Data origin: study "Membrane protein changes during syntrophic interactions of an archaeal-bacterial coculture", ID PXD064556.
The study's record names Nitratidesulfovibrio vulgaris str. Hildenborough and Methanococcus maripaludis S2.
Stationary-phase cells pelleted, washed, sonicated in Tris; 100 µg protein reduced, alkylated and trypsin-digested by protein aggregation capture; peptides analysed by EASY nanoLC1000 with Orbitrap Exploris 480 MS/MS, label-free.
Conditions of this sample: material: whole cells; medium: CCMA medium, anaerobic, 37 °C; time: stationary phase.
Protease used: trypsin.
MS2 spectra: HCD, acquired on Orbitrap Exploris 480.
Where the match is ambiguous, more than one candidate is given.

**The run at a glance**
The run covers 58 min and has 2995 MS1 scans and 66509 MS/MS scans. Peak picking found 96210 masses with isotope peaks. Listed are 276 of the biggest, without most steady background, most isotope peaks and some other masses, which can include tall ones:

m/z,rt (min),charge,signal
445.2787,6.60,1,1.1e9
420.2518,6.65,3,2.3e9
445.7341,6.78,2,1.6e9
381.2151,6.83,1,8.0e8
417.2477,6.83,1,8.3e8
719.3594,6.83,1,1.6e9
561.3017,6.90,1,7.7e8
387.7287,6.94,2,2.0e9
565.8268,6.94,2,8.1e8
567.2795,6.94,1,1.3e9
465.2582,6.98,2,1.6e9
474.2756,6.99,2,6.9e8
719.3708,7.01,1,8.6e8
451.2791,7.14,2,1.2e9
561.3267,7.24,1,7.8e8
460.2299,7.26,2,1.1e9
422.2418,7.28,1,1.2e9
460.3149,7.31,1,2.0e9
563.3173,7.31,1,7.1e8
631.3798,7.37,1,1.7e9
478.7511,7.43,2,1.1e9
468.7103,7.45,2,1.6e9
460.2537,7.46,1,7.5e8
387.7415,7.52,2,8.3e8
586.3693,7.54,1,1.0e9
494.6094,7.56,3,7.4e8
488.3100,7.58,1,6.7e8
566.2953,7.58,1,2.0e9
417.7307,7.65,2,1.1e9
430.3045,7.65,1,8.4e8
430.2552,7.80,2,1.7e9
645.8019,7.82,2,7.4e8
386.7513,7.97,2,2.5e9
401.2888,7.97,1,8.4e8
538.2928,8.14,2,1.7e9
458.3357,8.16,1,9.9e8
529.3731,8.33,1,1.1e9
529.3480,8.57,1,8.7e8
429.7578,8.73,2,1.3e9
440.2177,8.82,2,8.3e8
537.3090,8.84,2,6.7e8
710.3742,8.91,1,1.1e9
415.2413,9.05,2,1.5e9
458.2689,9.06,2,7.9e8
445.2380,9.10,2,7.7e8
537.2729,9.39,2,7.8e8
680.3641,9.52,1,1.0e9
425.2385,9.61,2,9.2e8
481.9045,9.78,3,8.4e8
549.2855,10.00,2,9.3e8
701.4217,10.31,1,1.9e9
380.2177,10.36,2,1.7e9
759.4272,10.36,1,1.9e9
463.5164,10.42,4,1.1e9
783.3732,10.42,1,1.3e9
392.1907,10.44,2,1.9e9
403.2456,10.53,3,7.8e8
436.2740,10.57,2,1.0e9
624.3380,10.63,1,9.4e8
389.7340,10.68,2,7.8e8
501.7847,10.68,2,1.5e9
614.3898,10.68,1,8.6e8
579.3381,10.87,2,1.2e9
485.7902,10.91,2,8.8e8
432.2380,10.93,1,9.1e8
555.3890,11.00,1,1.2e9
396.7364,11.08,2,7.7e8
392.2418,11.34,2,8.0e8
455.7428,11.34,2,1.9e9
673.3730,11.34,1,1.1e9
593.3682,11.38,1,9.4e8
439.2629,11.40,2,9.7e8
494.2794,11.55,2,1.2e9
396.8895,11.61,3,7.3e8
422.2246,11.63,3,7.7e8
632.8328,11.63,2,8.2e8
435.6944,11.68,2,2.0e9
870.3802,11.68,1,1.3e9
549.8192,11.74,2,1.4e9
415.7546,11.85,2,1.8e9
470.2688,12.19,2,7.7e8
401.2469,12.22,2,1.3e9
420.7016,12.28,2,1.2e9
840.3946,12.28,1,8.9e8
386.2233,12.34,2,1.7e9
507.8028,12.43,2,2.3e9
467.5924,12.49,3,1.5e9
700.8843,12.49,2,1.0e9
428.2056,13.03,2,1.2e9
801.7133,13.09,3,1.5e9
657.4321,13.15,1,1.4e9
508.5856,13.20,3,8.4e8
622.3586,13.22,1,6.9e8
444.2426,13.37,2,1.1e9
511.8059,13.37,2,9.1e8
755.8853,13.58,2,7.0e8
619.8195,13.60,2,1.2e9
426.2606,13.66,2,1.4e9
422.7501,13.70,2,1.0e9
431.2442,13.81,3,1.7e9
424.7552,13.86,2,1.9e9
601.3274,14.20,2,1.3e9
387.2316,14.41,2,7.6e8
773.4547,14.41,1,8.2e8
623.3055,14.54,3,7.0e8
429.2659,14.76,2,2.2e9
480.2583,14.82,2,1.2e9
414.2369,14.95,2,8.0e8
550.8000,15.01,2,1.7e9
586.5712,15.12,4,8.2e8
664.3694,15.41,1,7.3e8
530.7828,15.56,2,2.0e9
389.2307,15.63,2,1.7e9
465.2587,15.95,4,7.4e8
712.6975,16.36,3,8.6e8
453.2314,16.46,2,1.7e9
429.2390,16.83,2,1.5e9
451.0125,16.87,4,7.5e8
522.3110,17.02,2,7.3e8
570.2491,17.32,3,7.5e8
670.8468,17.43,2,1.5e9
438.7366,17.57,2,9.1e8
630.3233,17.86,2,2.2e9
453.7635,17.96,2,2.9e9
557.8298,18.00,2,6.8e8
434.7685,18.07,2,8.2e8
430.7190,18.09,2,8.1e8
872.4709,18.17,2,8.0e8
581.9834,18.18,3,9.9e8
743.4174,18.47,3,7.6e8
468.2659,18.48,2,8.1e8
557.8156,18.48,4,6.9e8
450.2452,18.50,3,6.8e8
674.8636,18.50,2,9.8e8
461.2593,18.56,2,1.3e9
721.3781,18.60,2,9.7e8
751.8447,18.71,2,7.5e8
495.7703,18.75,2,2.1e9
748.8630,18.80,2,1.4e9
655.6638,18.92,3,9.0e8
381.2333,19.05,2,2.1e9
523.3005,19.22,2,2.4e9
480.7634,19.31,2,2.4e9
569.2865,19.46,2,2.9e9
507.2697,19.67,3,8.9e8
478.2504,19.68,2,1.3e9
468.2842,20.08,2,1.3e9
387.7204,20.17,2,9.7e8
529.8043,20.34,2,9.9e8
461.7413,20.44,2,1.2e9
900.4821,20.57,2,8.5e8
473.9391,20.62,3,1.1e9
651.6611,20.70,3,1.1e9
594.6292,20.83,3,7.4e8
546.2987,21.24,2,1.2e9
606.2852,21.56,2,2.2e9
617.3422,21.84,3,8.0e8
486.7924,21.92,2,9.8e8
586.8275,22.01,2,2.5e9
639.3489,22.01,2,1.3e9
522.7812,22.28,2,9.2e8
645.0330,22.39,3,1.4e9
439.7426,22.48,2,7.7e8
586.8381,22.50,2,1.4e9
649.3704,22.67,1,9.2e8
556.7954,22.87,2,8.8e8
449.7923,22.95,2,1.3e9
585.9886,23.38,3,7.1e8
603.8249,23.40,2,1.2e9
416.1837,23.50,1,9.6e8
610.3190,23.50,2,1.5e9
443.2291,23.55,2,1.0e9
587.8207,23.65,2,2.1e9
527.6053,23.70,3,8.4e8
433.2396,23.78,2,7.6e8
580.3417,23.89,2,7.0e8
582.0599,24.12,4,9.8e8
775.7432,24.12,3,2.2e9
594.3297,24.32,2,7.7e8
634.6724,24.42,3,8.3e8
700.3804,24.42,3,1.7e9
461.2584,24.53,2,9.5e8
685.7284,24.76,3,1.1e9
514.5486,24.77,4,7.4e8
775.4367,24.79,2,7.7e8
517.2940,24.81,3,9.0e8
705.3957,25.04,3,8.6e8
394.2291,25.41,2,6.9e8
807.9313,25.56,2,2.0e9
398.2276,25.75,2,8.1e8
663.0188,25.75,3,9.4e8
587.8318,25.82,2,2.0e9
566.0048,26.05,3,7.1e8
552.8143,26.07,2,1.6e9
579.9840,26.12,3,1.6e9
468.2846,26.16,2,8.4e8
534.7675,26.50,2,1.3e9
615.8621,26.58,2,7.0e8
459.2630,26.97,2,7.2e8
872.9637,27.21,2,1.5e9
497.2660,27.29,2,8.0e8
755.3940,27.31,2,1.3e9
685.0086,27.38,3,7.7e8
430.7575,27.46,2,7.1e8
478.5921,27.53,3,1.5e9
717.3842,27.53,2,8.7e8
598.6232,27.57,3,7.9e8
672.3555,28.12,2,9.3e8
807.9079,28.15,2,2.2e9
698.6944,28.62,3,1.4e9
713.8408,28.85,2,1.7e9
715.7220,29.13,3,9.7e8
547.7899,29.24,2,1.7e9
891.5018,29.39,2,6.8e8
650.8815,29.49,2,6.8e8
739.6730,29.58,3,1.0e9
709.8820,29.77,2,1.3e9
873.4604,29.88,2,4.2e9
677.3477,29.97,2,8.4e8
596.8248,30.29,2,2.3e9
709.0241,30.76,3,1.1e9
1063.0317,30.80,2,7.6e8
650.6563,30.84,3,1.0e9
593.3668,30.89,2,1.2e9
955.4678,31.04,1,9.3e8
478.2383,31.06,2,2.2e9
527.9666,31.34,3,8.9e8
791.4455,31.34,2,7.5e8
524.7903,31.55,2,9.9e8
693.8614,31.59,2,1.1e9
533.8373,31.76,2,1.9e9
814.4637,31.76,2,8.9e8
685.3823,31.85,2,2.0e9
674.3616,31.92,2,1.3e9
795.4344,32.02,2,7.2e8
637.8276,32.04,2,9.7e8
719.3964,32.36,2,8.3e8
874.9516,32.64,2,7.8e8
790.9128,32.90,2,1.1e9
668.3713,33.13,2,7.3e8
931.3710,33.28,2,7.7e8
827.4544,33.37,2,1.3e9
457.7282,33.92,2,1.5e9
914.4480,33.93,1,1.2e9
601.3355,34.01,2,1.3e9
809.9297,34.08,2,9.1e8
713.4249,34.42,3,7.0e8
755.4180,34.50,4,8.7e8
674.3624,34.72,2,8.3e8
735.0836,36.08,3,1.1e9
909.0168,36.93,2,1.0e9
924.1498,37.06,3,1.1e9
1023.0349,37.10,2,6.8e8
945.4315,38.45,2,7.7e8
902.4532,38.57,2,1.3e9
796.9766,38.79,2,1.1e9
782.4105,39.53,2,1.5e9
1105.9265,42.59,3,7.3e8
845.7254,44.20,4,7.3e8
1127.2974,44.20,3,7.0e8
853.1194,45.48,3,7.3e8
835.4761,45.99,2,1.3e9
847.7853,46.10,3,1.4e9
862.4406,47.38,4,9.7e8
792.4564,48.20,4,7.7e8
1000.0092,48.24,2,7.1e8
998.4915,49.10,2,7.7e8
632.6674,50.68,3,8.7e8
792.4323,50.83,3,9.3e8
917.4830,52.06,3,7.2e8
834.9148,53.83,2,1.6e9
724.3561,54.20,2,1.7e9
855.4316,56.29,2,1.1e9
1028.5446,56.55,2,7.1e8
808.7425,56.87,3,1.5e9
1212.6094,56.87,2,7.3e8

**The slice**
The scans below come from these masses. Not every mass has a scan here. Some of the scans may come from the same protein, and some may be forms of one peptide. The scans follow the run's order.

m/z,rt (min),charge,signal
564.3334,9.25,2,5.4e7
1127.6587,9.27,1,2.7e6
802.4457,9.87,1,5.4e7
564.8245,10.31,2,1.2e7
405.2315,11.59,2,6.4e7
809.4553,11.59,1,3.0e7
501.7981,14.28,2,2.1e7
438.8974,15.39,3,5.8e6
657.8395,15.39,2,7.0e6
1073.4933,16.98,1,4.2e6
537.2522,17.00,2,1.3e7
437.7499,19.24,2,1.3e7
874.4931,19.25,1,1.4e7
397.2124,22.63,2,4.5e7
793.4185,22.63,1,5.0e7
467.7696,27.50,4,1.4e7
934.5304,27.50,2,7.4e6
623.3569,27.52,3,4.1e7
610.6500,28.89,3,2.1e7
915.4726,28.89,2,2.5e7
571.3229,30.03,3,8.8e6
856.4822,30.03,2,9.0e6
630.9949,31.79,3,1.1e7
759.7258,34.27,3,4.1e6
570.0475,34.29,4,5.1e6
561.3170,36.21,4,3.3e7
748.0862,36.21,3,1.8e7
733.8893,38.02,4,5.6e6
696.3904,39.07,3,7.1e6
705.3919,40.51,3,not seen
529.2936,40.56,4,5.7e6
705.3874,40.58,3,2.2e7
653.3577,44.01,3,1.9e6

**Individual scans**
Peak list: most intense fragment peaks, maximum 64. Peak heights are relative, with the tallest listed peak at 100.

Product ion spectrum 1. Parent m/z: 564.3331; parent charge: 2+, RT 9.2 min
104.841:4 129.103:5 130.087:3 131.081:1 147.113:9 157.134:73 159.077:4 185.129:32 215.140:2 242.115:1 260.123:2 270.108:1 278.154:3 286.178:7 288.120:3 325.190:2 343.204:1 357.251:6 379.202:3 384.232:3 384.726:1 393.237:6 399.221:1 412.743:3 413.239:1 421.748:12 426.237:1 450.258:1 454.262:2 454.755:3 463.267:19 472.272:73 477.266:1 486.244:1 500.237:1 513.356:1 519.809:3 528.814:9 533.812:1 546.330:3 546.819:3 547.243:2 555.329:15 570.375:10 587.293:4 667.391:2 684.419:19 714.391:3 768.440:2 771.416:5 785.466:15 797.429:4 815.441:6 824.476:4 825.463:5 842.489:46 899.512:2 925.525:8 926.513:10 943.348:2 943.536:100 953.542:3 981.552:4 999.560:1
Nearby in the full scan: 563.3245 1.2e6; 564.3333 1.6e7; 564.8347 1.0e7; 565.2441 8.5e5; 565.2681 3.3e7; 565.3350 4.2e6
Best hit: AITGTNGRPLK, probability 0.99
From: DNA-directed RNA polymerase subunit beta' (rpoC, Q727C6, Nitratidesulfovibrio vulgaris)
Ion assignments: [(943.536, "y_9"), (472.272, "y_9++"), (157.134, "a_2"), (842.489, "y_8"), (185.129, "b_2"), (463.267, "y_9-H2O++"), (684.419, "y_6"), (785.466, "y_7"), (555.329, "prec-H2O++"), (421.748, "y_8++"), (570.375, "y_5"), (926.513, "y_9-NH3"), (147.113, "y_1"), (528.814, "y_10++"), (925.525, "y_9-H2O"), (286.178, "b_3"), (357.251, "y_3"), (393.237, "y_7++"), (129.103, "y_1-H2O"), (771.416, "b_8"), (825.463, "y_8-NH3"), (981.552, "b_10"), (159.077, "TG internal"), (824.476, "y_8-H2O"), (130.087, "y_1-NH3"), (519.809, "y_10-H2O++"), (412.743, "y_8-H2O++"), (384.232, "y_7-H2O++"), (325.190, "b_4-H2O"), (667.391, "y_6-NH3"), (768.440, "y_7-NH3"), (260.123, "TGT internal"), (215.140, "IT internal"), (242.115, "TGT-H2O internal"), (131.081, "TG-CO internal"), (426.237, "b_5-H2O"), (413.239, "y_8-NH3++"), (384.726, "y_7-NH3++"), (513.356, "y_4")]

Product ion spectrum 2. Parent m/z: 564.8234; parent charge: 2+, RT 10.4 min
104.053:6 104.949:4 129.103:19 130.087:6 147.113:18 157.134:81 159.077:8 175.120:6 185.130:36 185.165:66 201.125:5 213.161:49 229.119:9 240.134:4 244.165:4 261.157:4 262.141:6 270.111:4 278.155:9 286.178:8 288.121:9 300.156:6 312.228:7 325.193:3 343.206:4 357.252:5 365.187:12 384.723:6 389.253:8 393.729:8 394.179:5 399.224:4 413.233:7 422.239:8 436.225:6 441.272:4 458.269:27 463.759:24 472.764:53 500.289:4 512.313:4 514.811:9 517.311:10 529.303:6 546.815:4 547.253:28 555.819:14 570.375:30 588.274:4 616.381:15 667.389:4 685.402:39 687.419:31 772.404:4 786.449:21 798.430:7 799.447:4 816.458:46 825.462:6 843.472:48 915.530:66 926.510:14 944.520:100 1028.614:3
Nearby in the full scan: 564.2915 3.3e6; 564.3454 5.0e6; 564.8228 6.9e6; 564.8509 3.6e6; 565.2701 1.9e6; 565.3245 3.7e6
Compared with scan 1, this peptide measures about 0.98 Da heavier. The peaks in common include scan 1's b_2, b_3, y_1, y_3 and y_5. Moved by the same mass, divided by the ion's charge: that scan's b_8 to 772.404, y_6 to 685.402, y_7 to 786.449, y_7++ to 393.729, y_8 to 843.472.
Best hit: AITGTN[Deamidated]GRPLK, probability 0.99
From: DNA-directed RNA polymerase subunit beta' (rpoC, Q727C6, Nitratidesulfovibrio vulgaris)
Ion assignments: [(944.520, "y_9"), (157.134, "a_2"), (472.764, "y_9++"), (843.472, "y_8"), (685.402, "y_6"), (185.130, "b_2"), (570.375, "y_5"), (463.759, "y_9-H2O++"), (786.449, "y_7"), (129.103, "y_1-H2O"), (147.113, "y_1"), (555.819, "prec-H2O++"), (926.510, "y_9-H2O"), (422.239, "y_8++"), (393.729, "y_7++"), (286.178, "b_3"), (159.077, "TG internal"), (413.233, "y_8-H2O++"), (384.723, "y_7-H2O++"), (130.087, "y_1-NH3"), (529.303, "y_10++"), (825.462, "y_8-H2O"), (357.252, "y_3"), (343.206, "y_6++"), (772.404, "b_8"), (325.193, "b_4-H2O")]

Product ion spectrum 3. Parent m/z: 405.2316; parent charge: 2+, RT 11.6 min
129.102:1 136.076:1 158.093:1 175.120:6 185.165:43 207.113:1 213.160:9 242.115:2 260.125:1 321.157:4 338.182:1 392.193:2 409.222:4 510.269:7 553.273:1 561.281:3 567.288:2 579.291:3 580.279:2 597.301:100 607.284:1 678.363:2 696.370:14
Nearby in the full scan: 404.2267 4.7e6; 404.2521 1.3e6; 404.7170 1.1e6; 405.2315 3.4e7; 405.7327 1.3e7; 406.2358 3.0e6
Best hit: LVSTAYR, probability 0.99
From: DNA-directed RNA polymerase subunit beta' (rpoC, Q727C6, Nitratidesulfovibrio vulgaris)
Ion assignments: [(597.301, "y_5"), (185.165, "a_2"), (696.370, "y_6"), (213.160, "b_2"), (510.269, "y_4"), (175.120, "y_1"), (409.222, "y_3"), (321.157, "y_2-NH3"), (579.291, "y_5-H2O"), (392.193, "y_3-NH3"), (580.279, "y_5-NH3"), (678.363, "y_6-H2O"), (242.115, "STA-H2O internal"), (136.076, "imm(Y)"), (338.182, "y_2"), (158.093, "y_1-NH3"), (260.125, "STA internal")]

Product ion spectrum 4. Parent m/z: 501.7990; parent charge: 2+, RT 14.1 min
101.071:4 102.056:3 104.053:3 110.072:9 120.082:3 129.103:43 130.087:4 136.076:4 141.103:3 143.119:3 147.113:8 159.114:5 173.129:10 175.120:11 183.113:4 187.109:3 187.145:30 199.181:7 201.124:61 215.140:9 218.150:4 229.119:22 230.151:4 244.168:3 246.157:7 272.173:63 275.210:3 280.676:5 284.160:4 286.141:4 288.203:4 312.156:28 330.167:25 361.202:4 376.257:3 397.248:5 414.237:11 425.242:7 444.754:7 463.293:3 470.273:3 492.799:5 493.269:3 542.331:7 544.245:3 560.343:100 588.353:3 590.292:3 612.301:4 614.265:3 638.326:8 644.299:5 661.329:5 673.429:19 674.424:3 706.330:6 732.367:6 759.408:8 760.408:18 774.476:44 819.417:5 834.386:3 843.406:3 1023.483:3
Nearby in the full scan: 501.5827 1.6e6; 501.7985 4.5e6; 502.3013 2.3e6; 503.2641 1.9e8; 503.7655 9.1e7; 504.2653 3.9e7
Best hit: DLTIPSTKK, probability 0.99
From: DNA-directed RNA polymerase subunit beta' (rpoC, Q727C6, Nitratidesulfovibrio vulgaris)
Ion assignments: [(560.343, "y_5"), (201.124, "a_2"), (774.476, "y_7"), (129.103, "y_1-H2O"), (187.145, "LT-CO internal"), (312.156, "b_3-H2O"), (330.167, "b_3"), (229.119, "b_2"), (673.429, "y_6"), (414.237, "PSTK internal"), (215.140, "LT internal"), (147.113, "y_1"), (425.242, "b_4-H2O"), (542.331, "y_5-H2O"), (280.676, "y_5++"), (230.151, "TK internal"), (286.141, "PST internal"), (130.087, "y_1-NH3"), (463.293, "y_4"), (275.210, "y_2"), (376.257, "y_3")]

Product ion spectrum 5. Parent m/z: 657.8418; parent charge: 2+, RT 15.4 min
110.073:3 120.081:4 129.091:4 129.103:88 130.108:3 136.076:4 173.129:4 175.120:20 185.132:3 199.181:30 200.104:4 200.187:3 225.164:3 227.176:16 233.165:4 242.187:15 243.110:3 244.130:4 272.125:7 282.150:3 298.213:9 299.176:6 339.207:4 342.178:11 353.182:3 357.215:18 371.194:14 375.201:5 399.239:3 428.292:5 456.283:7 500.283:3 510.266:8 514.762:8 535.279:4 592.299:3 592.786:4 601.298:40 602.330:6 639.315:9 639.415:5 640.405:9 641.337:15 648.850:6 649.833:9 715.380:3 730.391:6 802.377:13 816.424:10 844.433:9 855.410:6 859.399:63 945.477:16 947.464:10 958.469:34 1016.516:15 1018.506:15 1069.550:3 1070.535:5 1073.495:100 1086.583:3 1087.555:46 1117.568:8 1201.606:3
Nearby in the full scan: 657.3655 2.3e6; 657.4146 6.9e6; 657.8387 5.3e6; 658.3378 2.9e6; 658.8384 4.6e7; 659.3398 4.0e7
Best hit: LKDVGYEYATR, probability 0.99
From: DNA-directed RNA polymerase subunit beta' (rpoC, Q727C6, Nitratidesulfovibrio vulgaris)
Ion assignments: [(1073.495, "y_9"), (859.399, "y_7"), (601.298, "y_10++"), (958.469, "y_8"), (175.120, "y_1"), (357.215, "b_3"), (242.187, "b_2"), (802.377, "y_6"), (639.315, "y_5"), (510.266, "y_4"), (272.125, "DVG internal"), (456.283, "b_4"), (428.292, "a_4"), (244.130, "KD internal"), (592.786, "y_10-NH3++"), (136.076, "imm(Y)"), (339.207, "b_3-H2O"), (592.299, "y_10-H2O++"), (225.164, "b_2-NH3")]
Probable second peptide in the scan: QAVAMTTNPEVR (2+), giving b_2 200.104, y_4 500.283, y_6 715.380, y_7 816.424, y_8 947.464, y_9 1018.506, y_10 1117.568

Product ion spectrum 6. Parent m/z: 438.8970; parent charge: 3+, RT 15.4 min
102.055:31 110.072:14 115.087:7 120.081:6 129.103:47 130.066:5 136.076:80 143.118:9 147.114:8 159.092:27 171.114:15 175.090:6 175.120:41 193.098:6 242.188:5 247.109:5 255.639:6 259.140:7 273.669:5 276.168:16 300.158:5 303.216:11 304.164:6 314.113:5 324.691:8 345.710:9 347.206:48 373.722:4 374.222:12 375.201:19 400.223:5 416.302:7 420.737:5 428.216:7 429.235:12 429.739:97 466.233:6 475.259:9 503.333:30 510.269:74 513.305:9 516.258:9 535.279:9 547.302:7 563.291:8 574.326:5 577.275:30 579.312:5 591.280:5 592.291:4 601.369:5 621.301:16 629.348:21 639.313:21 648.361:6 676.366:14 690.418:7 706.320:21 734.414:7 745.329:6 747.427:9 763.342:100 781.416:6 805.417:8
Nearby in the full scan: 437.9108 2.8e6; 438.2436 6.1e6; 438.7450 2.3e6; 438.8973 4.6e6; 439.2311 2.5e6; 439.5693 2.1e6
The same neutral mass as scan 5, at another charge and at about the same time. The peaks in common include that scan's b_2, y_1, y_4 and y_5.
Best hit: LKDVGYEYATR, probability 0.99
From: DNA-directed RNA polymerase subunit beta' (rpoC, Q727C6, Nitratidesulfovibrio vulgaris)
Ion assignments: [(136.076, "imm(Y)"), (510.269, "y_4"), (347.206, "y_3"), (175.120, "y_1"), (102.055, "imm(E)"), (639.313, "y_5"), (621.301, "y_5-H2O"), (276.168, "y_2"), (676.366, "b_6"), (513.305, "b_5"), (805.417, "b_7"), (259.140, "y_2-NH3"), (255.639, "y_4++"), (242.188, "b_2"), (400.223, "KDVG internal"), (592.291, "y_10-H2O++")]

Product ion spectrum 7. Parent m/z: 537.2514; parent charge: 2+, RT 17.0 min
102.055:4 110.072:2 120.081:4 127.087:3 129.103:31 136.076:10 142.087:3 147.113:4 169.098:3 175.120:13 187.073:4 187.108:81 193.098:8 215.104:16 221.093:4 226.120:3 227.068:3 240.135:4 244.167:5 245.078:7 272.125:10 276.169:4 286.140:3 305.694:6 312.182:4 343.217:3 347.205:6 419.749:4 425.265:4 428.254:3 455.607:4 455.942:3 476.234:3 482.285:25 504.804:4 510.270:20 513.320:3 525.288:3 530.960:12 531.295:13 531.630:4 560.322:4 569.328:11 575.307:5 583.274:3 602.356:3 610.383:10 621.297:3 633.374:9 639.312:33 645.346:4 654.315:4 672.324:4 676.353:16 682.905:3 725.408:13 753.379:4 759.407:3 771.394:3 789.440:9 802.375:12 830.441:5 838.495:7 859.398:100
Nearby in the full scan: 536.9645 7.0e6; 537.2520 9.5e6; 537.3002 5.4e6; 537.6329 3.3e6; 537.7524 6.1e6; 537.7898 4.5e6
Against scan 5, the neutral mass is about 241.18 Da lighter. Shared peaks include scan 5's y_1, y_4, y_5, y_6 and y_7. Moved by the same mass: scan 5's b_4 to 215.104 (b_2 here).
Best hit: DVGYEYATR, probability 0.99
From: DNA-directed RNA polymerase subunit beta' (rpoC, Q727C6, Nitratidesulfovibrio vulgaris)
Ion assignments: [(859.398, "y_7"), (187.108, "a_2"), (639.312, "y_5"), (510.270, "y_4"), (215.104, "b_2"), (175.120, "y_1"), (802.375, "y_6"), (136.076, "imm(Y)"), (272.125, "b_3"), (193.098, "GY-CO internal"), (347.205, "y_3"), (276.169, "y_2"), (102.055, "imm(E)"), (221.093, "GY internal"), (621.297, "y_5-H2O")]
Probable second peptide in the scan: EDVKEAVLDKGLHR (3+), giving b_2 245.078, y_2 312.182, y_3 425.265, y_4 482.285, y_5 610.383, b_6 672.324, y_6 725.408, b_7 771.394, y_7 838.495

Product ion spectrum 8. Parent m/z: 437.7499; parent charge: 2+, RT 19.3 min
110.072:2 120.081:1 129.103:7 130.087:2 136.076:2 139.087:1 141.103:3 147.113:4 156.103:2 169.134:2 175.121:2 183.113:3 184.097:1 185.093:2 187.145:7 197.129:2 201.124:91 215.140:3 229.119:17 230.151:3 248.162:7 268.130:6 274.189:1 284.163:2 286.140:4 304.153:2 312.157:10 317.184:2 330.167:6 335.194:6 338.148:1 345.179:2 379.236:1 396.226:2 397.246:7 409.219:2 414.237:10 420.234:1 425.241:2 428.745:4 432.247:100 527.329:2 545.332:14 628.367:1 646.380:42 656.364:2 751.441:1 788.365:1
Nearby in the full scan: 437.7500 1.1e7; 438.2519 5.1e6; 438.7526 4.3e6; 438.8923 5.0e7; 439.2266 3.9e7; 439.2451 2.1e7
Relative to scan 4, the neutral mass is about 128.10 Da lighter. Recurring here: that scan's b_2, b_3 and y_1. Shifted by that mass: that scan's y_3 to 248.162 (y_2 here), y_4 to 335.194 (y_3 here), y_5 to 432.247 (y_4 here), y_6 to 545.332 (y_5 here), y_7 to 646.380 (y_6 here).
Best hit: DLTIPSTK, probability 0.99
From: DNA-directed RNA polymerase subunit beta' (rpoC, Q727C6, Nitratidesulfovibrio vulgaris)
Ion assignments: [(432.247, "y_4"), (201.124, "a_2"), (646.380, "y_6"), (229.119, "b_2"), (545.332, "y_5"), (312.157, "b_3-H2O"), (414.237, "y_4-H2O"), (248.162, "y_2"), (129.103, "y_1-H2O"), (187.145, "LT-CO internal"), (335.194, "y_3"), (330.167, "b_3"), (268.130, "PST-H2O internal"), (147.113, "y_1"), (286.140, "PST internal"), (428.745, "prec-H2O++"), (215.140, "LT internal"), (230.151, "y_2-H2O"), (425.241, "b_4-H2O"), (130.087, "y_1-NH3"), (197.129, "LT-H2O internal"), (317.184, "y_3-H2O"), (185.093, "PS internal"), (628.367, "y_6-H2O")]

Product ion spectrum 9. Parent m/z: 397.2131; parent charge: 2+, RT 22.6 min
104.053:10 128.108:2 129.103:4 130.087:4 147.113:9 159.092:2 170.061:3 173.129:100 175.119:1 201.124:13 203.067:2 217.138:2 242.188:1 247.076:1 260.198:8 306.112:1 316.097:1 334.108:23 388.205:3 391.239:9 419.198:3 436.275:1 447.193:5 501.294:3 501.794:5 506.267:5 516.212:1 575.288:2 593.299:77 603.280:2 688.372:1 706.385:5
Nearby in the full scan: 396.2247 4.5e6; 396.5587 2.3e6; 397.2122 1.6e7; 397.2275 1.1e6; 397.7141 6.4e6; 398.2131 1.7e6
Best hit: SLSDMIK, probability 0.99
From: DNA-directed RNA polymerase subunit beta' (rpoC, Q727C6, Nitratidesulfovibrio vulgaris)
Ion assignments: [(173.129, "a_2"), (593.299, "y_5"), (334.108, "SDM internal"), (201.124, "b_2"), (104.053, "imm(M)"), (147.113, "y_1"), (391.239, "y_3"), (260.198, "y_2"), (706.385, "y_6"), (447.193, "LSDM internal"), (506.267, "y_4"), (129.103, "y_1-H2O"), (130.087, "y_1-NH3"), (388.205, "prec-H2O++"), (575.288, "y_5-H2O"), (203.067, "SD internal"), (242.188, "y_2-H2O"), (688.372, "y_6-H2O"), (516.212, "b_5-H2O"), (316.097, "SDM-H2O internal"), (247.076, "DM internal")]

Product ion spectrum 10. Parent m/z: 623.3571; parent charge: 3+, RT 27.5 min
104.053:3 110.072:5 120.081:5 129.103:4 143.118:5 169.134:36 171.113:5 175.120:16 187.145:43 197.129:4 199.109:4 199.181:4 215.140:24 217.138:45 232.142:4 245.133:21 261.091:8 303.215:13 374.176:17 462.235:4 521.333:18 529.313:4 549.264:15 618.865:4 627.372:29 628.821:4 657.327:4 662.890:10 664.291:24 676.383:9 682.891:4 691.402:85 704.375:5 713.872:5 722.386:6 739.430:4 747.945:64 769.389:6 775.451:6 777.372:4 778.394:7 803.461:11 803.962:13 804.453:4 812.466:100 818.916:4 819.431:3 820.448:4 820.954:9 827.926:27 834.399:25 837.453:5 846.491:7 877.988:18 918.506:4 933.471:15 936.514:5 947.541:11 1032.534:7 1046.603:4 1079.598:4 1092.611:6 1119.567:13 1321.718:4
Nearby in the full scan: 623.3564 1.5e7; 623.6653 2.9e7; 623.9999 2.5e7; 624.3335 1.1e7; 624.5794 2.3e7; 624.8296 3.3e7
Best hit: LMELGAPDIIIRNEKR, probability 0.99
From: DNA-directed RNA polymerase subunit beta' (rpoC, Q727C6, Nitratidesulfovibrio vulgaris)
Ion assignments: [(812.466, "y_14++"), (691.402, "y_12++"), (747.945, "y_13++"), (217.138, "a_2"), (627.372, "y_10++"), (245.133, "b_2"), (521.333, "y_8++"), (877.988, "y_15++"), (374.176, "b_3"), (175.120, "y_1"), (803.962, "y_14-H2O++ isotope"), (303.215, "y_2"), (803.461, "y_14-H2O++"), (662.890, "y_11++"), (261.091, "ME internal"), (143.118, "LG-CO internal"), (171.113, "LG internal"), (739.430, "y_13-NH3++"), (682.891, "y_12-NH3++"), (618.865, "y_10-NH3++"), (104.053, "imm(M)")]
Probable second peptide in the scan: TLVELGHSVVGIDSTEGR (3+), giving b_2 215.140, y_2 232.142, y_4 462.235, y_5 549.264, y_6 664.291, y_7 777.372, y_8 834.399, b_8 837.453, y_9 933.471, b_9 936.514, y_10 1032.534, b_11 1092.611, y_11 1119.567

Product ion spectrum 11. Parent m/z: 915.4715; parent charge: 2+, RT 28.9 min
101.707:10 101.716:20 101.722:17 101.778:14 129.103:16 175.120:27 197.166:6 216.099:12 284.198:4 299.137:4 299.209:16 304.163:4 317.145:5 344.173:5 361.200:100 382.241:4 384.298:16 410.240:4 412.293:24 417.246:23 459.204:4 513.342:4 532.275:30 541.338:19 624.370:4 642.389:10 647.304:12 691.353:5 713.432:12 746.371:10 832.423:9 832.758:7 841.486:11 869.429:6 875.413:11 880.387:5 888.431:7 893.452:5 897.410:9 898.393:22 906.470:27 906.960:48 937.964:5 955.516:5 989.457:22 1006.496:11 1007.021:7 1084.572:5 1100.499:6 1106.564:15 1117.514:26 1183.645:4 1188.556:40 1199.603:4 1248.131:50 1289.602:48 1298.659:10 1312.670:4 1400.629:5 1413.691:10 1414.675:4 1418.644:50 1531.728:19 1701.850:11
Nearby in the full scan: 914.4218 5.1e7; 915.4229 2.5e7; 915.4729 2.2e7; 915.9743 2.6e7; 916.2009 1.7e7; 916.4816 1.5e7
Best hit: KGLIETAQNEVDDIER, probability 0.99
From: DNA-directed RNA polymerase subunit beta' (rpoC, Q727C6, Nitratidesulfovibrio vulgaris)
Ion assignments: [(1418.644, "y_12"), (906.960, "prec-NH3++"), (1289.602, "y_11"), (1188.556, "y_10"), (532.275, "y_4"), (906.470, "prec-H2O++"), (175.120, "y_1"), (1117.514, "y_9"), (412.293, "b_4"), (417.246, "y_3"), (989.457, "y_8"), (541.338, "b_5"), (1531.728, "y_13"), (384.298, "a_4"), (299.209, "b_3"), (647.304, "y_5"), (841.486, "b_8"), (875.413, "y_7"), (1701.850, "y_15"), (642.389, "b_6"), (746.371, "y_6"), (1298.659, "b_12"), (1413.691, "b_13"), (1100.499, "y_9-NH3"), (1400.629, "y_12-H2O"), (1084.572, "b_10"), (955.516, "b_9"), (513.342, "a_5"), (304.163, "y_2"), (624.370, "b_6-H2O"), (284.198, "GLI internal"), (1183.645, "b_11")]

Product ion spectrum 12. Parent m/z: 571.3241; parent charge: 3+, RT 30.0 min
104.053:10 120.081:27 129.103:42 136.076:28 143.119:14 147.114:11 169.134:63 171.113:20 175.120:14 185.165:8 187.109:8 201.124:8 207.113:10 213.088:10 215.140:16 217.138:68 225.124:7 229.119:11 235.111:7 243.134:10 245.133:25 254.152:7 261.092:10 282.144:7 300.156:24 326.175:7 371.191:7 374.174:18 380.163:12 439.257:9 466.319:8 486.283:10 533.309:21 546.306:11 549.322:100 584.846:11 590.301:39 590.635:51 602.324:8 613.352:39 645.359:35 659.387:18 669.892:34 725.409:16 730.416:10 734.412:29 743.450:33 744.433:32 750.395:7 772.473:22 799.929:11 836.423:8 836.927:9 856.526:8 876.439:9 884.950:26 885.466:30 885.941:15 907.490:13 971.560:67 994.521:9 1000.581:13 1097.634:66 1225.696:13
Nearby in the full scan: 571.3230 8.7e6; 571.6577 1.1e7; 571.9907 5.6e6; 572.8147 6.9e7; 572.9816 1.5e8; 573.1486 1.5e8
Relative to scan 10, the neutral mass is about 156.10 Da lighter. The peaks in common include that scan's b_2 and b_3. Shifted by that mass, divided by the ion's charge: scan 10's y_2 to 147.114 (y_1 here), y_10++ to 549.322 (y_9++ here), y_11++ to 584.846 (y_10++ here), y_12++ to 613.352 (y_11++ here), y_13++ to 669.892 (y_12++ here).
Best hit: LMELGAPDIIIRNEK, probability 0.99
From: DNA-directed RNA polymerase subunit beta' (rpoC, Q727C6, Nitratidesulfovibrio vulgaris)
Ion assignments: [(549.322, "y_9++"), (217.138, "a_2"), (1097.634, "y_9"), (129.103, "y_1-H2O"), (613.352, "y_11++"), (669.892, "y_12++"), (734.412, "y_13++"), (245.133, "b_2"), (300.156, "ELG internal"), (772.473, "y_6"), (374.174, "b_3"), (659.387, "y_5"), (725.409, "y_13-H2O++"), (1225.696, "y_11"), (1000.581, "y_8"), (546.306, "y_4"), (584.846, "y_10++"), (147.114, "y_1"), (799.929, "y_14++"), (104.053, "imm(M)"), (439.257, "PDII internal"), (282.144, "ELG-H2O internal"), (326.175, "PDI internal")]

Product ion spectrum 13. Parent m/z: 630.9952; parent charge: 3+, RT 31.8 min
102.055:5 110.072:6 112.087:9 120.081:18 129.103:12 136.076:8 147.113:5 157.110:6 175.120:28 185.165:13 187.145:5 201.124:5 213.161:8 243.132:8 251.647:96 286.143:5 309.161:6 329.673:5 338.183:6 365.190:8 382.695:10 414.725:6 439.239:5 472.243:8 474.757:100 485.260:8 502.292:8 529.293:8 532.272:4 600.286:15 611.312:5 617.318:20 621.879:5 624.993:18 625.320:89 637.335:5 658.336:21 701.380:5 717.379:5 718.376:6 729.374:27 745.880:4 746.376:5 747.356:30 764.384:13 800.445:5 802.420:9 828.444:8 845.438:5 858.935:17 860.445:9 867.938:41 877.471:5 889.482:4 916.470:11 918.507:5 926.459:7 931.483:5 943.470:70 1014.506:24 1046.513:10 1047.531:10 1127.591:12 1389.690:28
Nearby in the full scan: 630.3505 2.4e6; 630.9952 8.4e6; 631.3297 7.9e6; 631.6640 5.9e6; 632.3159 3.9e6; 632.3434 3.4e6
Best hit: RMLQEAVDALFDNGRR, probability 0.99
From: DNA-directed RNA polymerase subunit beta' (rpoC, Q727C6, Nitratidesulfovibrio vulgaris)
Ion assignments: [(474.757, "y_8++"), (251.647, "y_4++"), (625.320, "prec-NH3+++"), (943.470, "b_8"), (867.938, "y_15++"), (747.356, "y_6-NH3"), (175.120, "y_1"), (1389.690, "b_12"), (729.374, "b_6"), (1014.506, "b_9"), (658.336, "b_5"), (617.318, "y_5"), (120.081, "imm(F)"), (624.993, "prec-H2O+++"), (858.935, "b_15++"), (600.286, "y_5-NH3"), (764.384, "y_6"), (1127.591, "b_10"), (382.695, "y_6++"), (1046.513, "y_9-NH3"), (112.087, "imm(R-NH3)"), (802.420, "y_14++"), (860.445, "y_7-NH3"), (365.190, "b_6++"), (485.260, "y_4-NH3"), (502.292, "y_4"), (243.132, "y_4-NH3++"), (529.293, "b_4"), (472.243, "b_8++"), (828.444, "b_7"), (926.459, "b_8-NH3"), (157.110, "y_1-H2O"), (414.725, "b_7++"), (309.161, "y_5++"), (931.483, "y_8-NH3"), (439.239, "y_7++"), (701.380, "a_6"), (329.673, "b_5++"), (746.376, "y_6-H2O"), (800.445, "a_7"), (877.471, "y_7"), (102.055, "imm(E)"), (286.143, "AVD internal"), (201.124, "b_3++"), (745.880, "y_13++"), (532.272, "y_9++")]

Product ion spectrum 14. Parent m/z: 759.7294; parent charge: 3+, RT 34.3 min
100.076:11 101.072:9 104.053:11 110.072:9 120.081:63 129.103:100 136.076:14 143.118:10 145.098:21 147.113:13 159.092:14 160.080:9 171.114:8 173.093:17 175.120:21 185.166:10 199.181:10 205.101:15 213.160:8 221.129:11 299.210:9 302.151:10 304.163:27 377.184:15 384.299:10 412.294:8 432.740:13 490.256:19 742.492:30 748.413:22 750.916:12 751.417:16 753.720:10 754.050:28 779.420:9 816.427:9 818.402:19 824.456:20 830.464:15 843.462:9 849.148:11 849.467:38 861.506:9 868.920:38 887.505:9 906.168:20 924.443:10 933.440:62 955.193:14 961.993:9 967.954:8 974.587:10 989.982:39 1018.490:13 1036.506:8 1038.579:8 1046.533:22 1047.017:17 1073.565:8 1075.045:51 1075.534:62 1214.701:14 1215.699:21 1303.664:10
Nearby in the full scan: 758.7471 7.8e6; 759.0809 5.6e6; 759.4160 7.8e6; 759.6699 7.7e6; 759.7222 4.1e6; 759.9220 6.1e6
Relative to scan 11, the neutral mass is about 447.24 Da heavier. Recurring here: that scan's b_3, b_4 and y_1.
Best hit: KGLIETAQNEVDDIERQYR, probability 0.99
From: DNA-directed RNA polymerase subunit beta' (rpoC, Q727C6, Nitratidesulfovibrio vulgaris)
Ion assignments: [(933.440, "y_15++"), (1075.045, "y_18++"), (989.982, "y_16++"), (868.920, "y_14++"), (754.050, "prec-NH3+++"), (1046.533, "y_17++"), (175.120, "y_1"), (824.456, "b_8-NH3"), (818.402, "y_13++"), (490.256, "y_7++"), (136.076, "imm(Y)"), (432.740, "y_6++"), (753.720, "prec-H2O+++"), (924.443, "y_15-H2O++"), (384.299, "a_4"), (101.072, "imm(Q)"), (299.210, "b_3"), (412.294, "b_4")]

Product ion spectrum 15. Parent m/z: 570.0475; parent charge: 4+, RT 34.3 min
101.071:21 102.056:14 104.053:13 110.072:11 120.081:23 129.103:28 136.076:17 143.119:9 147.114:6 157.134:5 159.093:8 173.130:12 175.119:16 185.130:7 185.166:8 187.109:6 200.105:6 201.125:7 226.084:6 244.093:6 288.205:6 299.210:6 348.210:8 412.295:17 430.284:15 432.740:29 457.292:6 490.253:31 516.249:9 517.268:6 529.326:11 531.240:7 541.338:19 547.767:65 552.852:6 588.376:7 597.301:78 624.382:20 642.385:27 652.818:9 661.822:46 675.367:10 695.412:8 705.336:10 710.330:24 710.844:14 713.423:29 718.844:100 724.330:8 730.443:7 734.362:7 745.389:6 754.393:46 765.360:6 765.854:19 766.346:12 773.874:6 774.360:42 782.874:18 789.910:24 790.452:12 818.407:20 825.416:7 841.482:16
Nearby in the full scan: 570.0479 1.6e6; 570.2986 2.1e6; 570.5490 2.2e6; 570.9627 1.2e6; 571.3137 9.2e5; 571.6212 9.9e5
The same neutral mass as scan 14, at another charge and at about the same time. The peaks in common include that scan's b_3, b_4, y_1, y_6++ and y_7++.
Best hit: KGLIETAQNEVDDIERQYR, probability 0.99
From: DNA-directed RNA polymerase subunit beta' (rpoC, Q727C6, Nitratidesulfovibrio vulgaris)
Ion assignments: [(718.844, "y_11++"), (597.301, "y_9++"), (547.767, "y_8++"), (661.822, "y_10++"), (774.360, "y_12-NH3++"), (490.253, "y_7++"), (713.423, "b_7"), (432.740, "y_6++"), (642.385, "b_6"), (710.330, "y_11-NH3++"), (101.071, "imm(Q)"), (541.338, "b_5"), (782.874, "y_12++"), (136.076, "imm(Y)"), (412.295, "b_4"), (175.119, "y_1"), (841.482, "b_8"), (102.056, "imm(E)"), (652.818, "y_10-H2O++"), (695.412, "b_7-H2O"), (348.210, "b_7-H2O++"), (734.362, "y_5-NH3"), (299.210, "b_3"), (773.874, "y_12-H2O++"), (244.093, "NE internal"), (200.105, "AQ internal"), (226.084, "NE-H2O internal")]

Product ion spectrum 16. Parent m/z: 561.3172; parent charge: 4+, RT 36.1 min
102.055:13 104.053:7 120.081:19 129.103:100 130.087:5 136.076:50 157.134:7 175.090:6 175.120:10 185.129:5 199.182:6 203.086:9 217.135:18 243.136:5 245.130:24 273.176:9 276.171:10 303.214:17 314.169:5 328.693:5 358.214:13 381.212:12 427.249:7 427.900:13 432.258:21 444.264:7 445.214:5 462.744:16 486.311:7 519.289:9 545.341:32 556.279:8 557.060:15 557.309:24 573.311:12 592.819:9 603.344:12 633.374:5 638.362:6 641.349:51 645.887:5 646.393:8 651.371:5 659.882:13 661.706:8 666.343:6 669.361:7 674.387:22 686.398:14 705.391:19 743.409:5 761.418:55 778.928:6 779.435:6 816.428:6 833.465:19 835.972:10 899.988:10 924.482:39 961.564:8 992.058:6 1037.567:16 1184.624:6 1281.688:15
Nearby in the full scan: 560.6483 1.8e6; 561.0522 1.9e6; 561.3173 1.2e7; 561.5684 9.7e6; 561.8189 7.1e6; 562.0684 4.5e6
Best hit: KMALELFKPFIYSELEKR, probability 0.99
From: DNA-directed RNA polymerase subunit beta' (rpoC, Q727C6, Nitratidesulfovibrio vulgaris)
Ion assignments: [(761.418, "y_6"), (641.349, "y_10++"), (136.076, "imm(Y)"), (924.482, "y_7"), (545.341, "y_4"), (557.309, "y_13+++"), (245.130, "PF internal"), (674.387, "y_5"), (432.258, "y_3"), (705.391, "y_11++"), (120.081, "imm(F)"), (833.465, "b_7"), (217.135, "PF-CO internal"), (303.214, "y_2"), (1037.567, "y_8"), (462.744, "y_7++"), (557.060, "prec-NH3++++"), (1281.688, "y_10"), (686.398, "b_6"), (102.055, "imm(E)"), (427.900, "y_10+++"), (358.214, "PFI internal"), (659.882, "b_11++"), (381.212, "y_6++"), (573.311, "b_5"), (603.344, "b_10++"), (899.988, "y_14++"), (276.171, "FK internal"), (175.120, "y_1"), (519.289, "y_8++"), (592.819, "y_9++"), (203.086, "MA internal"), (273.176, "y_4++"), (961.564, "b_8"), (556.279, "b_5-NH3"), (661.706, "y_16+++"), (444.264, "b_4"), (669.361, "b_6-NH3"), (104.053, "imm(M)"), (157.134, "AL-CO internal"), (486.311, "LFKP internal"), (175.090, "MA-CO internal"), (779.435, "y_12++ isotope"), (816.428, "b_7-NH3"), (1184.624, "y_9"), (992.058, "y_16++"), (778.928, "y_12++"), (651.371, "b_11-NH3++"), (185.129, "AL internal"), (743.409, "y_6-H2O"), (445.214, "MALE internal"), (243.136, "LE internal"), (328.693, "y_5-H2O++")]

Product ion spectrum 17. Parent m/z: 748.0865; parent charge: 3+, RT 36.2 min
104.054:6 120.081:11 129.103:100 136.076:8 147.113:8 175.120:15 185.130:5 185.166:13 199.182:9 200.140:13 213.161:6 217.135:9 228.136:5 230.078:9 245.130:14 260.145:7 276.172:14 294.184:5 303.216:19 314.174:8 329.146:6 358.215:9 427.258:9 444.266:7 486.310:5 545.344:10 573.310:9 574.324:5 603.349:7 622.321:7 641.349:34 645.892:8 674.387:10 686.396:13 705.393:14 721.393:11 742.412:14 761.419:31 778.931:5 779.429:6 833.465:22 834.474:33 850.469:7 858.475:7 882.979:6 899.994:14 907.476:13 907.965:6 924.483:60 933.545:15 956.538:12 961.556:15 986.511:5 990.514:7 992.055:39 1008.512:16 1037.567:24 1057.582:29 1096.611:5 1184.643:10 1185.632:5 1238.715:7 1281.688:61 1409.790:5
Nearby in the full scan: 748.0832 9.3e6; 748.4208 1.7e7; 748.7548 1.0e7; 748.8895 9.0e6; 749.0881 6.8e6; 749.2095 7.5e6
The same neutral mass as scan 16, in a different charge state and at about the same time. The peaks in common include scan 16's y_8, y_9, y_10, y_10++, y_11++, y_12++, y_14++ and y_16++.
Best hit: KMALELFKPFIYSELEKR, probability 0.99
From: DNA-directed RNA polymerase subunit beta' (rpoC, Q727C6, Nitratidesulfovibrio vulgaris)
Ion assignments: [(1281.688, "y_10"), (924.483, "y_7"), (992.055, "y_16++"), (641.349, "y_10++"), (761.419, "y_6"), (1057.582, "y_17++"), (1037.567, "y_8"), (833.465, "b_7"), (303.216, "y_2"), (961.556, "b_8"), (175.120, "y_1"), (899.994, "y_14++"), (245.130, "PF internal"), (742.412, "prec-NH3+++"), (705.393, "y_11++"), (276.172, "FK internal"), (686.396, "b_6"), (956.538, "y_15++"), (120.081, "imm(F)"), (1184.643, "y_9"), (674.387, "y_5"), (545.344, "y_4"), (427.258, "ALEL internal"), (573.310, "b_5"), (358.215, "PFI internal"), (217.135, "PF-CO internal"), (136.076, "imm(Y)"), (314.174, "ALE internal"), (444.266, "b_4"), (260.145, "b_2"), (603.349, "b_10++"), (779.429, "y_12++ isotope"), (104.054, "imm(M)"), (185.130, "AL internal"), (1409.790, "y_11"), (486.310, "LFKP internal"), (778.931, "y_12++")]

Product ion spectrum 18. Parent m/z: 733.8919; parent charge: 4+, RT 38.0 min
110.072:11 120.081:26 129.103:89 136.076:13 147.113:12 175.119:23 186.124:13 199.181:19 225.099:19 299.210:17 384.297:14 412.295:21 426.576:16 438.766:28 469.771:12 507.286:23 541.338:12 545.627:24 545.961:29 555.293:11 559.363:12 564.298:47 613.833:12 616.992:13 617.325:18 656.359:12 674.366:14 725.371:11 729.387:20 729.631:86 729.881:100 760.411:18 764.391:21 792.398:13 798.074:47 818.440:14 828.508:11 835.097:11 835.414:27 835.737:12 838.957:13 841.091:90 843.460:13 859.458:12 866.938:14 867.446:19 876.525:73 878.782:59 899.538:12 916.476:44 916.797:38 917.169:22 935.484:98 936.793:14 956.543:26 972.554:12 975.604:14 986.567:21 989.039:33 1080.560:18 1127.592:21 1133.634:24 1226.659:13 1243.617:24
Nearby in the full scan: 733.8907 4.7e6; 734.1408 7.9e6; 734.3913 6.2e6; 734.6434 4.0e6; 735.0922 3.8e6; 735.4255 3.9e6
Compared with scan 14, this peptide measures about 655.37 Da heavier. The peaks in common include that scan's b_3, b_4 and y_1. Moved by the same mass, divided by the ion's charge: scan 14's y_6++ to 760.411 (y_12++ here).
Best hit: KGLIETAQNEVDDIERQYRDGIITR, probability 0.99
From: DNA-directed RNA polymerase subunit beta' (rpoC, Q727C6, Nitratidesulfovibrio vulgaris)
Ion assignments: [(729.881, "prec-NH3++++ isotope"), (935.484, "y_24+++"), (841.091, "y_21+++"), (729.631, "prec-NH3++++"), (878.782, "y_22+++"), (798.074, "y_20+++"), (916.476, "y_23+++"), (545.961, "y_13+++ isotope"), (545.627, "y_13+++"), (507.286, "y_12+++"), (175.119, "y_1"), (412.295, "b_4"), (764.391, "y_19+++"), (729.387, "prec-H2O++++"), (867.446, "y_14-NH3++ isotope"), (760.411, "y_12++"), (617.325, "y_15+++ isotope"), (299.210, "b_3"), (426.576, "y_10+++"), (866.938, "y_14-NH3++"), (384.297, "a_4"), (186.124, "b_2"), (136.076, "imm(Y)"), (616.992, "y_15+++"), (559.363, "y_5"), (541.338, "b_5")]
Probable second peptide in the scan: EQFRIPINEVVPYIKDKL (3+), giving b_5 674.366, y_7 876.525, b_9 1127.592, b_10 1226.659

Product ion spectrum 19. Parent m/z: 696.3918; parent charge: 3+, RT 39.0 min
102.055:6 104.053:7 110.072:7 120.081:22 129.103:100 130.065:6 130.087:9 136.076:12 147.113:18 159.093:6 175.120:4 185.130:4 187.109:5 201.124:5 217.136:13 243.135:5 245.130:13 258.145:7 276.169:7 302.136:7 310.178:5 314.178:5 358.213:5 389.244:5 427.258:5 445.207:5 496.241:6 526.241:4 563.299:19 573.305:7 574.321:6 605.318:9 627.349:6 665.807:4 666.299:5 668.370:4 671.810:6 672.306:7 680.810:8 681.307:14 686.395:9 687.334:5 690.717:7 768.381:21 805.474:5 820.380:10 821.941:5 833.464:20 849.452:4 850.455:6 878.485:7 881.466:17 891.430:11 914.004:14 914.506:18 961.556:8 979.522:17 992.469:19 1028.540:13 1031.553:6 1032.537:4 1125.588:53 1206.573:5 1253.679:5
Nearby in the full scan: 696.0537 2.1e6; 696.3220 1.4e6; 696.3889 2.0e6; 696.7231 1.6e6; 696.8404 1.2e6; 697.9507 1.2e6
Best hit: KMALELFKPFIYSELEK with an M+1 precursor, probability 0.99
From: DNA-directed RNA polymerase subunit beta' (rpoC, Q727C6, Nitratidesulfovibrio vulgaris)
Ion assignments: [(129.103, "y_1-H2O"), (1125.588, "y_9"), (120.081, "imm(F)"), (768.381, "y_6"), (833.464, "b_7"), (563.299, "y_9++"), (147.113, "y_1"), (914.506, "y_15++ isotope"), (979.522, "y_16++"), (881.466, "y_7"), (914.004, "y_15++"), (1028.540, "y_8"), (217.136, "PF-CO internal"), (245.130, "PF internal"), (136.076, "imm(Y)"), (686.395, "b_6"), (605.318, "y_5"), (130.087, "y_1-NH3"), (961.556, "b_8"), (878.485, "y_14++"), (104.053, "imm(M)"), (573.305, "b_5"), (258.145, "y_2-H2O"), (102.055, "imm(E)"), (627.349, "y_10++"), (1253.679, "y_10"), (427.258, "ALEL internal"), (821.941, "y_13++"), (358.213, "PFI internal"), (243.135, "LE internal"), (389.244, "y_3"), (185.130, "AL internal"), (849.452, "b_14++")]

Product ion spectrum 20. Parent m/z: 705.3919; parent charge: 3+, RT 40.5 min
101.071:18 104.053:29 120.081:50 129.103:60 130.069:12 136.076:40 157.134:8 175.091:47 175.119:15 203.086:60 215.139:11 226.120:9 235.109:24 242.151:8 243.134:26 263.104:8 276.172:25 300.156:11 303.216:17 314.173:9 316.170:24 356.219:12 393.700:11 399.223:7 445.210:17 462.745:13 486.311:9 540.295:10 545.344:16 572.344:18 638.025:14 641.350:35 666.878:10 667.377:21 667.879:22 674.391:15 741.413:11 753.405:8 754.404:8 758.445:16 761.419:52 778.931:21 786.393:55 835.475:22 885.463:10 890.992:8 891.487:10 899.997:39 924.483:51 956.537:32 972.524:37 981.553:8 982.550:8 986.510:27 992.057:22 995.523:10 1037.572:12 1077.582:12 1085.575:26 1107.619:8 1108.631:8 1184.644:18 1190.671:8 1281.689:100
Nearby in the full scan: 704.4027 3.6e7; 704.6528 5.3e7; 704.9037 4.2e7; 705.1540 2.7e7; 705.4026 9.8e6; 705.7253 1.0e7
Compared with scan 17, the neutral mass is about 128.08 Da lighter. The peaks in common include scan 17's y_8, y_9, y_10, y_10++, y_12++, y_14++, y_15++ and y_16++.
Best hit: MALELFKPFIYSELEKR, probability 0.99
From: DNA-directed RNA polymerase subunit beta' (rpoC, Q727C6, Nitratidesulfovibrio vulgaris)
Ion assignments: [(1281.689, "y_10"), (203.086, "b_2"), (761.419, "y_6"), (924.483, "y_7"), (120.081, "imm(F)"), (175.091, "a_2"), (136.076, "imm(Y)"), (899.997, "y_14++"), (641.350, "y_10++"), (956.537, "y_15++"), (104.053, "imm(M)"), (243.134, "LE internal"), (276.172, "FK internal"), (316.170, "b_3"), (835.475, "y_13++"), (992.057, "y_16++"), (778.931, "y_12++"), (1184.644, "y_9"), (303.216, "y_2"), (445.210, "b_4"), (545.344, "y_4"), (175.119, "y_1"), (674.391, "y_5"), (638.025, "y_15+++"), (462.745, "y_7++"), (356.219, "LEL internal"), (1037.572, "y_8"), (1077.582, "b_9"), (215.139, "LE-CO internal"), (891.487, "y_14-NH3++"), (314.173, "ALE internal"), (486.311, "LFKP internal"), (1190.671, "b_10"), (890.992, "y_14-H2O++")]
Probable second peptide in the scan: DFQQLDALVVTVPHDVYR (3+), giving b_2 263.104, y_6 786.393, y_7 885.463, y_8 986.510, y_9 1085.575

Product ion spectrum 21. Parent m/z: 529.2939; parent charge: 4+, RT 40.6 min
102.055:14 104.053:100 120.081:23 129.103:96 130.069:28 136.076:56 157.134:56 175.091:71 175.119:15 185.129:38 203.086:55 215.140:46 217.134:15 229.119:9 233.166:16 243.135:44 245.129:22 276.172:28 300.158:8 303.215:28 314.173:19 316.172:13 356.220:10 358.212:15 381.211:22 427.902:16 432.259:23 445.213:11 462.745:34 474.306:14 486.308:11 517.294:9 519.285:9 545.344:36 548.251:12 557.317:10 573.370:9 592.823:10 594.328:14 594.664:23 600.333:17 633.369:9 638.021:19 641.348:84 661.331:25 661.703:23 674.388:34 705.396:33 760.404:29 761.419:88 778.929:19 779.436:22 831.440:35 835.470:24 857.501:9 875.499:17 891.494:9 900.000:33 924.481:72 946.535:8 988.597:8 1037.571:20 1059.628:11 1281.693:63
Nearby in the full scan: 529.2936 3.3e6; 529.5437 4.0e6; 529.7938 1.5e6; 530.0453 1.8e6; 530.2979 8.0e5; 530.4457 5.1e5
The same neutral mass as scan 20, at another charge and at about the same time. Shared peaks include scan 20's y_7++, y_8, y_10, y_10++, y_12++, y_13++, y_14++ and y_15+++.
Best hit: MALELFKPFIYSELEKR, probability 0.99
From: DNA-directed RNA polymerase subunit beta' (rpoC, Q727C6, Nitratidesulfovibrio vulgaris)
Ion assignments: [(104.053, "imm(M)"), (761.419, "y_6"), (641.348, "y_10++"), (924.481, "y_7"), (175.091, "a_2"), (1281.693, "y_10"), (136.076, "imm(Y)"), (157.134, "AL-CO internal"), (203.086, "b_2"), (215.140, "LE-CO internal"), (243.135, "LE internal"), (185.129, "AL internal"), (545.344, "y_4"), (462.745, "y_7++"), (674.388, "y_5"), (900.000, "y_14++"), (705.396, "y_11++"), (303.215, "y_2"), (276.172, "FK internal"), (835.470, "y_13++"), (120.081, "imm(F)"), (432.259, "y_3"), (661.703, "y_16+++"), (779.436, "y_12++ isotope"), (381.211, "y_6++"), (245.129, "PF internal"), (1037.571, "y_8"), (638.021, "y_15+++"), (314.173, "ALE internal"), (778.929, "y_12++"), (600.333, "y_14+++"), (427.902, "y_10+++"), (358.212, "PFI internal"), (217.134, "PF-CO internal"), (175.119, "y_1"), (102.055, "imm(E)"), (316.172, "b_3"), (445.213, "b_4"), (486.308, "LFKP internal"), (592.823, "y_9++"), (557.317, "y_13+++"), (356.220, "LEL internal"), (519.285, "y_8++"), (891.494, "y_14-NH3++")]

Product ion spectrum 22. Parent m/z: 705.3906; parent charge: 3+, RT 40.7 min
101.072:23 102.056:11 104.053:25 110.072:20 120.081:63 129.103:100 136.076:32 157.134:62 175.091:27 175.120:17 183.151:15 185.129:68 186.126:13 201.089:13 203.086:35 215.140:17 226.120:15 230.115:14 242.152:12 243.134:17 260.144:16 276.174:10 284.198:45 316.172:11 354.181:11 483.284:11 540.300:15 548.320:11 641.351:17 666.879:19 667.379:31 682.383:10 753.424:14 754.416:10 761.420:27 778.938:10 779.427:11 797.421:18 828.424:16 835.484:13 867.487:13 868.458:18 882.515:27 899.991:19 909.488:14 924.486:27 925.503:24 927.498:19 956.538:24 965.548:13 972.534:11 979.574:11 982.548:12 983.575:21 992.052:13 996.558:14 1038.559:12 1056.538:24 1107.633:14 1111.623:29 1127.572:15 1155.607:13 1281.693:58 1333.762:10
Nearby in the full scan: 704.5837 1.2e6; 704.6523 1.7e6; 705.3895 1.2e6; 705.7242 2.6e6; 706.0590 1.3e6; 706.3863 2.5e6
The same neutral mass as scan 21, at another charge and at about the same time. Shared peaks include scan 21's y_1, y_6, y_7, y_10, y_10++, y_12++, y_13++ and y_14++.
Best hit: MALELFKPFIYSELEKR, probability 0.99
From: DNA-directed RNA polymerase subunit beta' (rpoC, Q727C6, Nitratidesulfovibrio vulgaris)
Ion assignments: [(120.081, "imm(F)"), (1281.693, "y_10"), (203.086, "b_2"), (136.076, "imm(Y)"), (175.091, "a_2"), (924.486, "y_7"), (761.420, "y_6"), (104.053, "imm(M)"), (956.538, "y_15++"), (899.991, "y_14++"), (175.120, "y_1"), (641.351, "y_10++"), (992.052, "y_16++"), (835.484, "y_13++"), (102.056, "imm(E)"), (316.172, "b_3"), (778.938, "y_12++")]

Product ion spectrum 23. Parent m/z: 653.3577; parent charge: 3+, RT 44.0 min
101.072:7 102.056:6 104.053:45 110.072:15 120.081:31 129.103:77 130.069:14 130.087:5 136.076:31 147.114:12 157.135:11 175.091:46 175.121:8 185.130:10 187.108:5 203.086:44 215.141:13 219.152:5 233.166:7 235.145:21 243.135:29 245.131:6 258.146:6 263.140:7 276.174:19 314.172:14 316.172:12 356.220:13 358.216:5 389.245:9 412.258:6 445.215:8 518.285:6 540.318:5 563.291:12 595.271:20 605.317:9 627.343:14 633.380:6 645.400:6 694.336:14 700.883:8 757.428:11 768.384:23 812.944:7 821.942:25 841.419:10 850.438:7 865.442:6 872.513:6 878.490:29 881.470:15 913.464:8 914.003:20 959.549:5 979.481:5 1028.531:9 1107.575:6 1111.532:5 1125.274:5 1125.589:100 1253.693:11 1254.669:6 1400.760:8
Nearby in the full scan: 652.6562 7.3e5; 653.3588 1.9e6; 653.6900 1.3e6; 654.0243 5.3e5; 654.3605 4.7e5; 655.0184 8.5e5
Compared with scan 21, the neutral mass is about 156.10 Da lighter. Recurring here: scan 21's b_2, b_3 and b_4. Shifted by that mass: scan 21's y_4 to 389.245 (y_3 here), y_5 to 518.285 (y_4 here), y_6 to 605.317 (y_5 here), y_7 to 768.384 (y_6 here), y_8 to 881.470 (y_7 here).
Best hit: MALELFKPFIYSELEK, probability 0.99
From: DNA-directed RNA polymerase subunit beta' (rpoC, Q727C6, Nitratidesulfovibrio vulgaris)
Ion assignments: [(1125.589, "y_9"), (129.103, "y_1-H2O"), (175.091, "a_2"), (104.053, "imm(M)"), (203.086, "b_2"), (136.076, "imm(Y)"), (120.081, "imm(F)"), (878.490, "y_14++"), (243.135, "LE internal"), (821.942, "y_13++"), (768.384, "y_6"), (914.003, "y_15++"), (276.174, "FK internal"), (881.470, "y_7"), (627.343, "y_10++"), (314.172, "ALE internal"), (130.069, "y_2-NH3++"), (356.220, "LEL internal"), (215.141, "LE-CO internal"), (147.114, "y_1"), (563.291, "y_9++"), (316.172, "b_3"), (757.428, "y_12++"), (1253.693, "y_10"), (157.135, "AL-CO internal"), (185.130, "AL internal"), (605.317, "y_5"), (389.245, "y_3"), (1028.531, "y_8"), (1400.760, "y_11"), (445.215, "b_4"), (700.883, "y_11++"), (812.944, "y_13-H2O++"), (245.131, "PF internal"), (1107.575, "y_9-H2O"), (102.056, "imm(E)"), (258.146, "y_2-H2O"), (518.285, "y_4"), (130.087, "y_1-NH3"), (358.216, "PFI internal")]

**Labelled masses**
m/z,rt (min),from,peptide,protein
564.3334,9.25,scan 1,AITGTNGRPLK,rpoC
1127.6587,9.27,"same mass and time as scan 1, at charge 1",AITGTNGRPLK,rpoC
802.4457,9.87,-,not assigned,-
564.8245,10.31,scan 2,AITGTN[Deamidated]GRPLK,rpoC
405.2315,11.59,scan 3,LVSTAYR,rpoC
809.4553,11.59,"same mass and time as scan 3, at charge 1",LVSTAYR,rpoC
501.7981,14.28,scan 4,DLTIPSTKK,rpoC
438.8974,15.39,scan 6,LKDVGYEYATR,rpoC
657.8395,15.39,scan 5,LKDVGYEYATR,rpoC
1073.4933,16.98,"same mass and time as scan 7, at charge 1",DVGYEYATR,rpoC
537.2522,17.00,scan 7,DVGYEYATR,rpoC
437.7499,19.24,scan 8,DLTIPSTK,rpoC
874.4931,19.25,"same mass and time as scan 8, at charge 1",DLTIPSTK,rpoC
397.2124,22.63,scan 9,SLSDMIK,rpoC
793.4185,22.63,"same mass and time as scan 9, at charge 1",SLSDMIK,rpoC
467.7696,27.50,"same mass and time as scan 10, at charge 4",LMELGAPDIIIRNEKR,rpoC
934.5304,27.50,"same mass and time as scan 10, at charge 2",LMELGAPDIIIRNEKR,rpoC
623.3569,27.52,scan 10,LMELGAPDIIIRNEKR,rpoC
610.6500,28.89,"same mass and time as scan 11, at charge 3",KGLIETAQNEVDDIER,rpoC
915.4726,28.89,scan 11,KGLIETAQNEVDDIER,rpoC
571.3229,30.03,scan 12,LMELGAPDIIIRNEK,rpoC
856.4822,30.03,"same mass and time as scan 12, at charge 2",LMELGAPDIIIRNEK,rpoC
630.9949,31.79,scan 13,RMLQEAVDALFDNGRR,rpoC
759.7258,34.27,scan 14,KGLIETAQNEVDDIERQYR,rpoC
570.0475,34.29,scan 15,KGLIETAQNEVDDIERQYR,rpoC
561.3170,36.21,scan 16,KMALELFKPFIYSELEKR,rpoC
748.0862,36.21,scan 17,KMALELFKPFIYSELEKR,rpoC
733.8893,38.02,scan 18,KGLIETAQNEVDDIERQYRDGIITR,rpoC
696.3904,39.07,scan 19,KMALELFKPFIYSELEK with an M+1 precursor,rpoC
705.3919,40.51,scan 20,MALELFKPFIYSELEKR,rpoC
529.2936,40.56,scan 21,MALELFKPFIYSELEKR,rpoC
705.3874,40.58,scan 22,MALELFKPFIYSELEKR,rpoC
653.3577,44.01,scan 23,MALELFKPFIYSELEK,rpoC

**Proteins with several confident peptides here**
- Scans 1, 2, 3, 4, 5, 6, 7, 8, 9, 10, 11, 12, 13, 14, 15, 16, 17, 18, 19, 20, 21, 22 and 23: 17 peptides of DNA-directed RNA polymerase subunit beta' (rpoC, Q727C6, Nitratidesulfovibrio vulgaris). These scans cover residues 288-318, 321-338, 377-394, 598-604, 618-628 and 637-669 of its 1385 residues.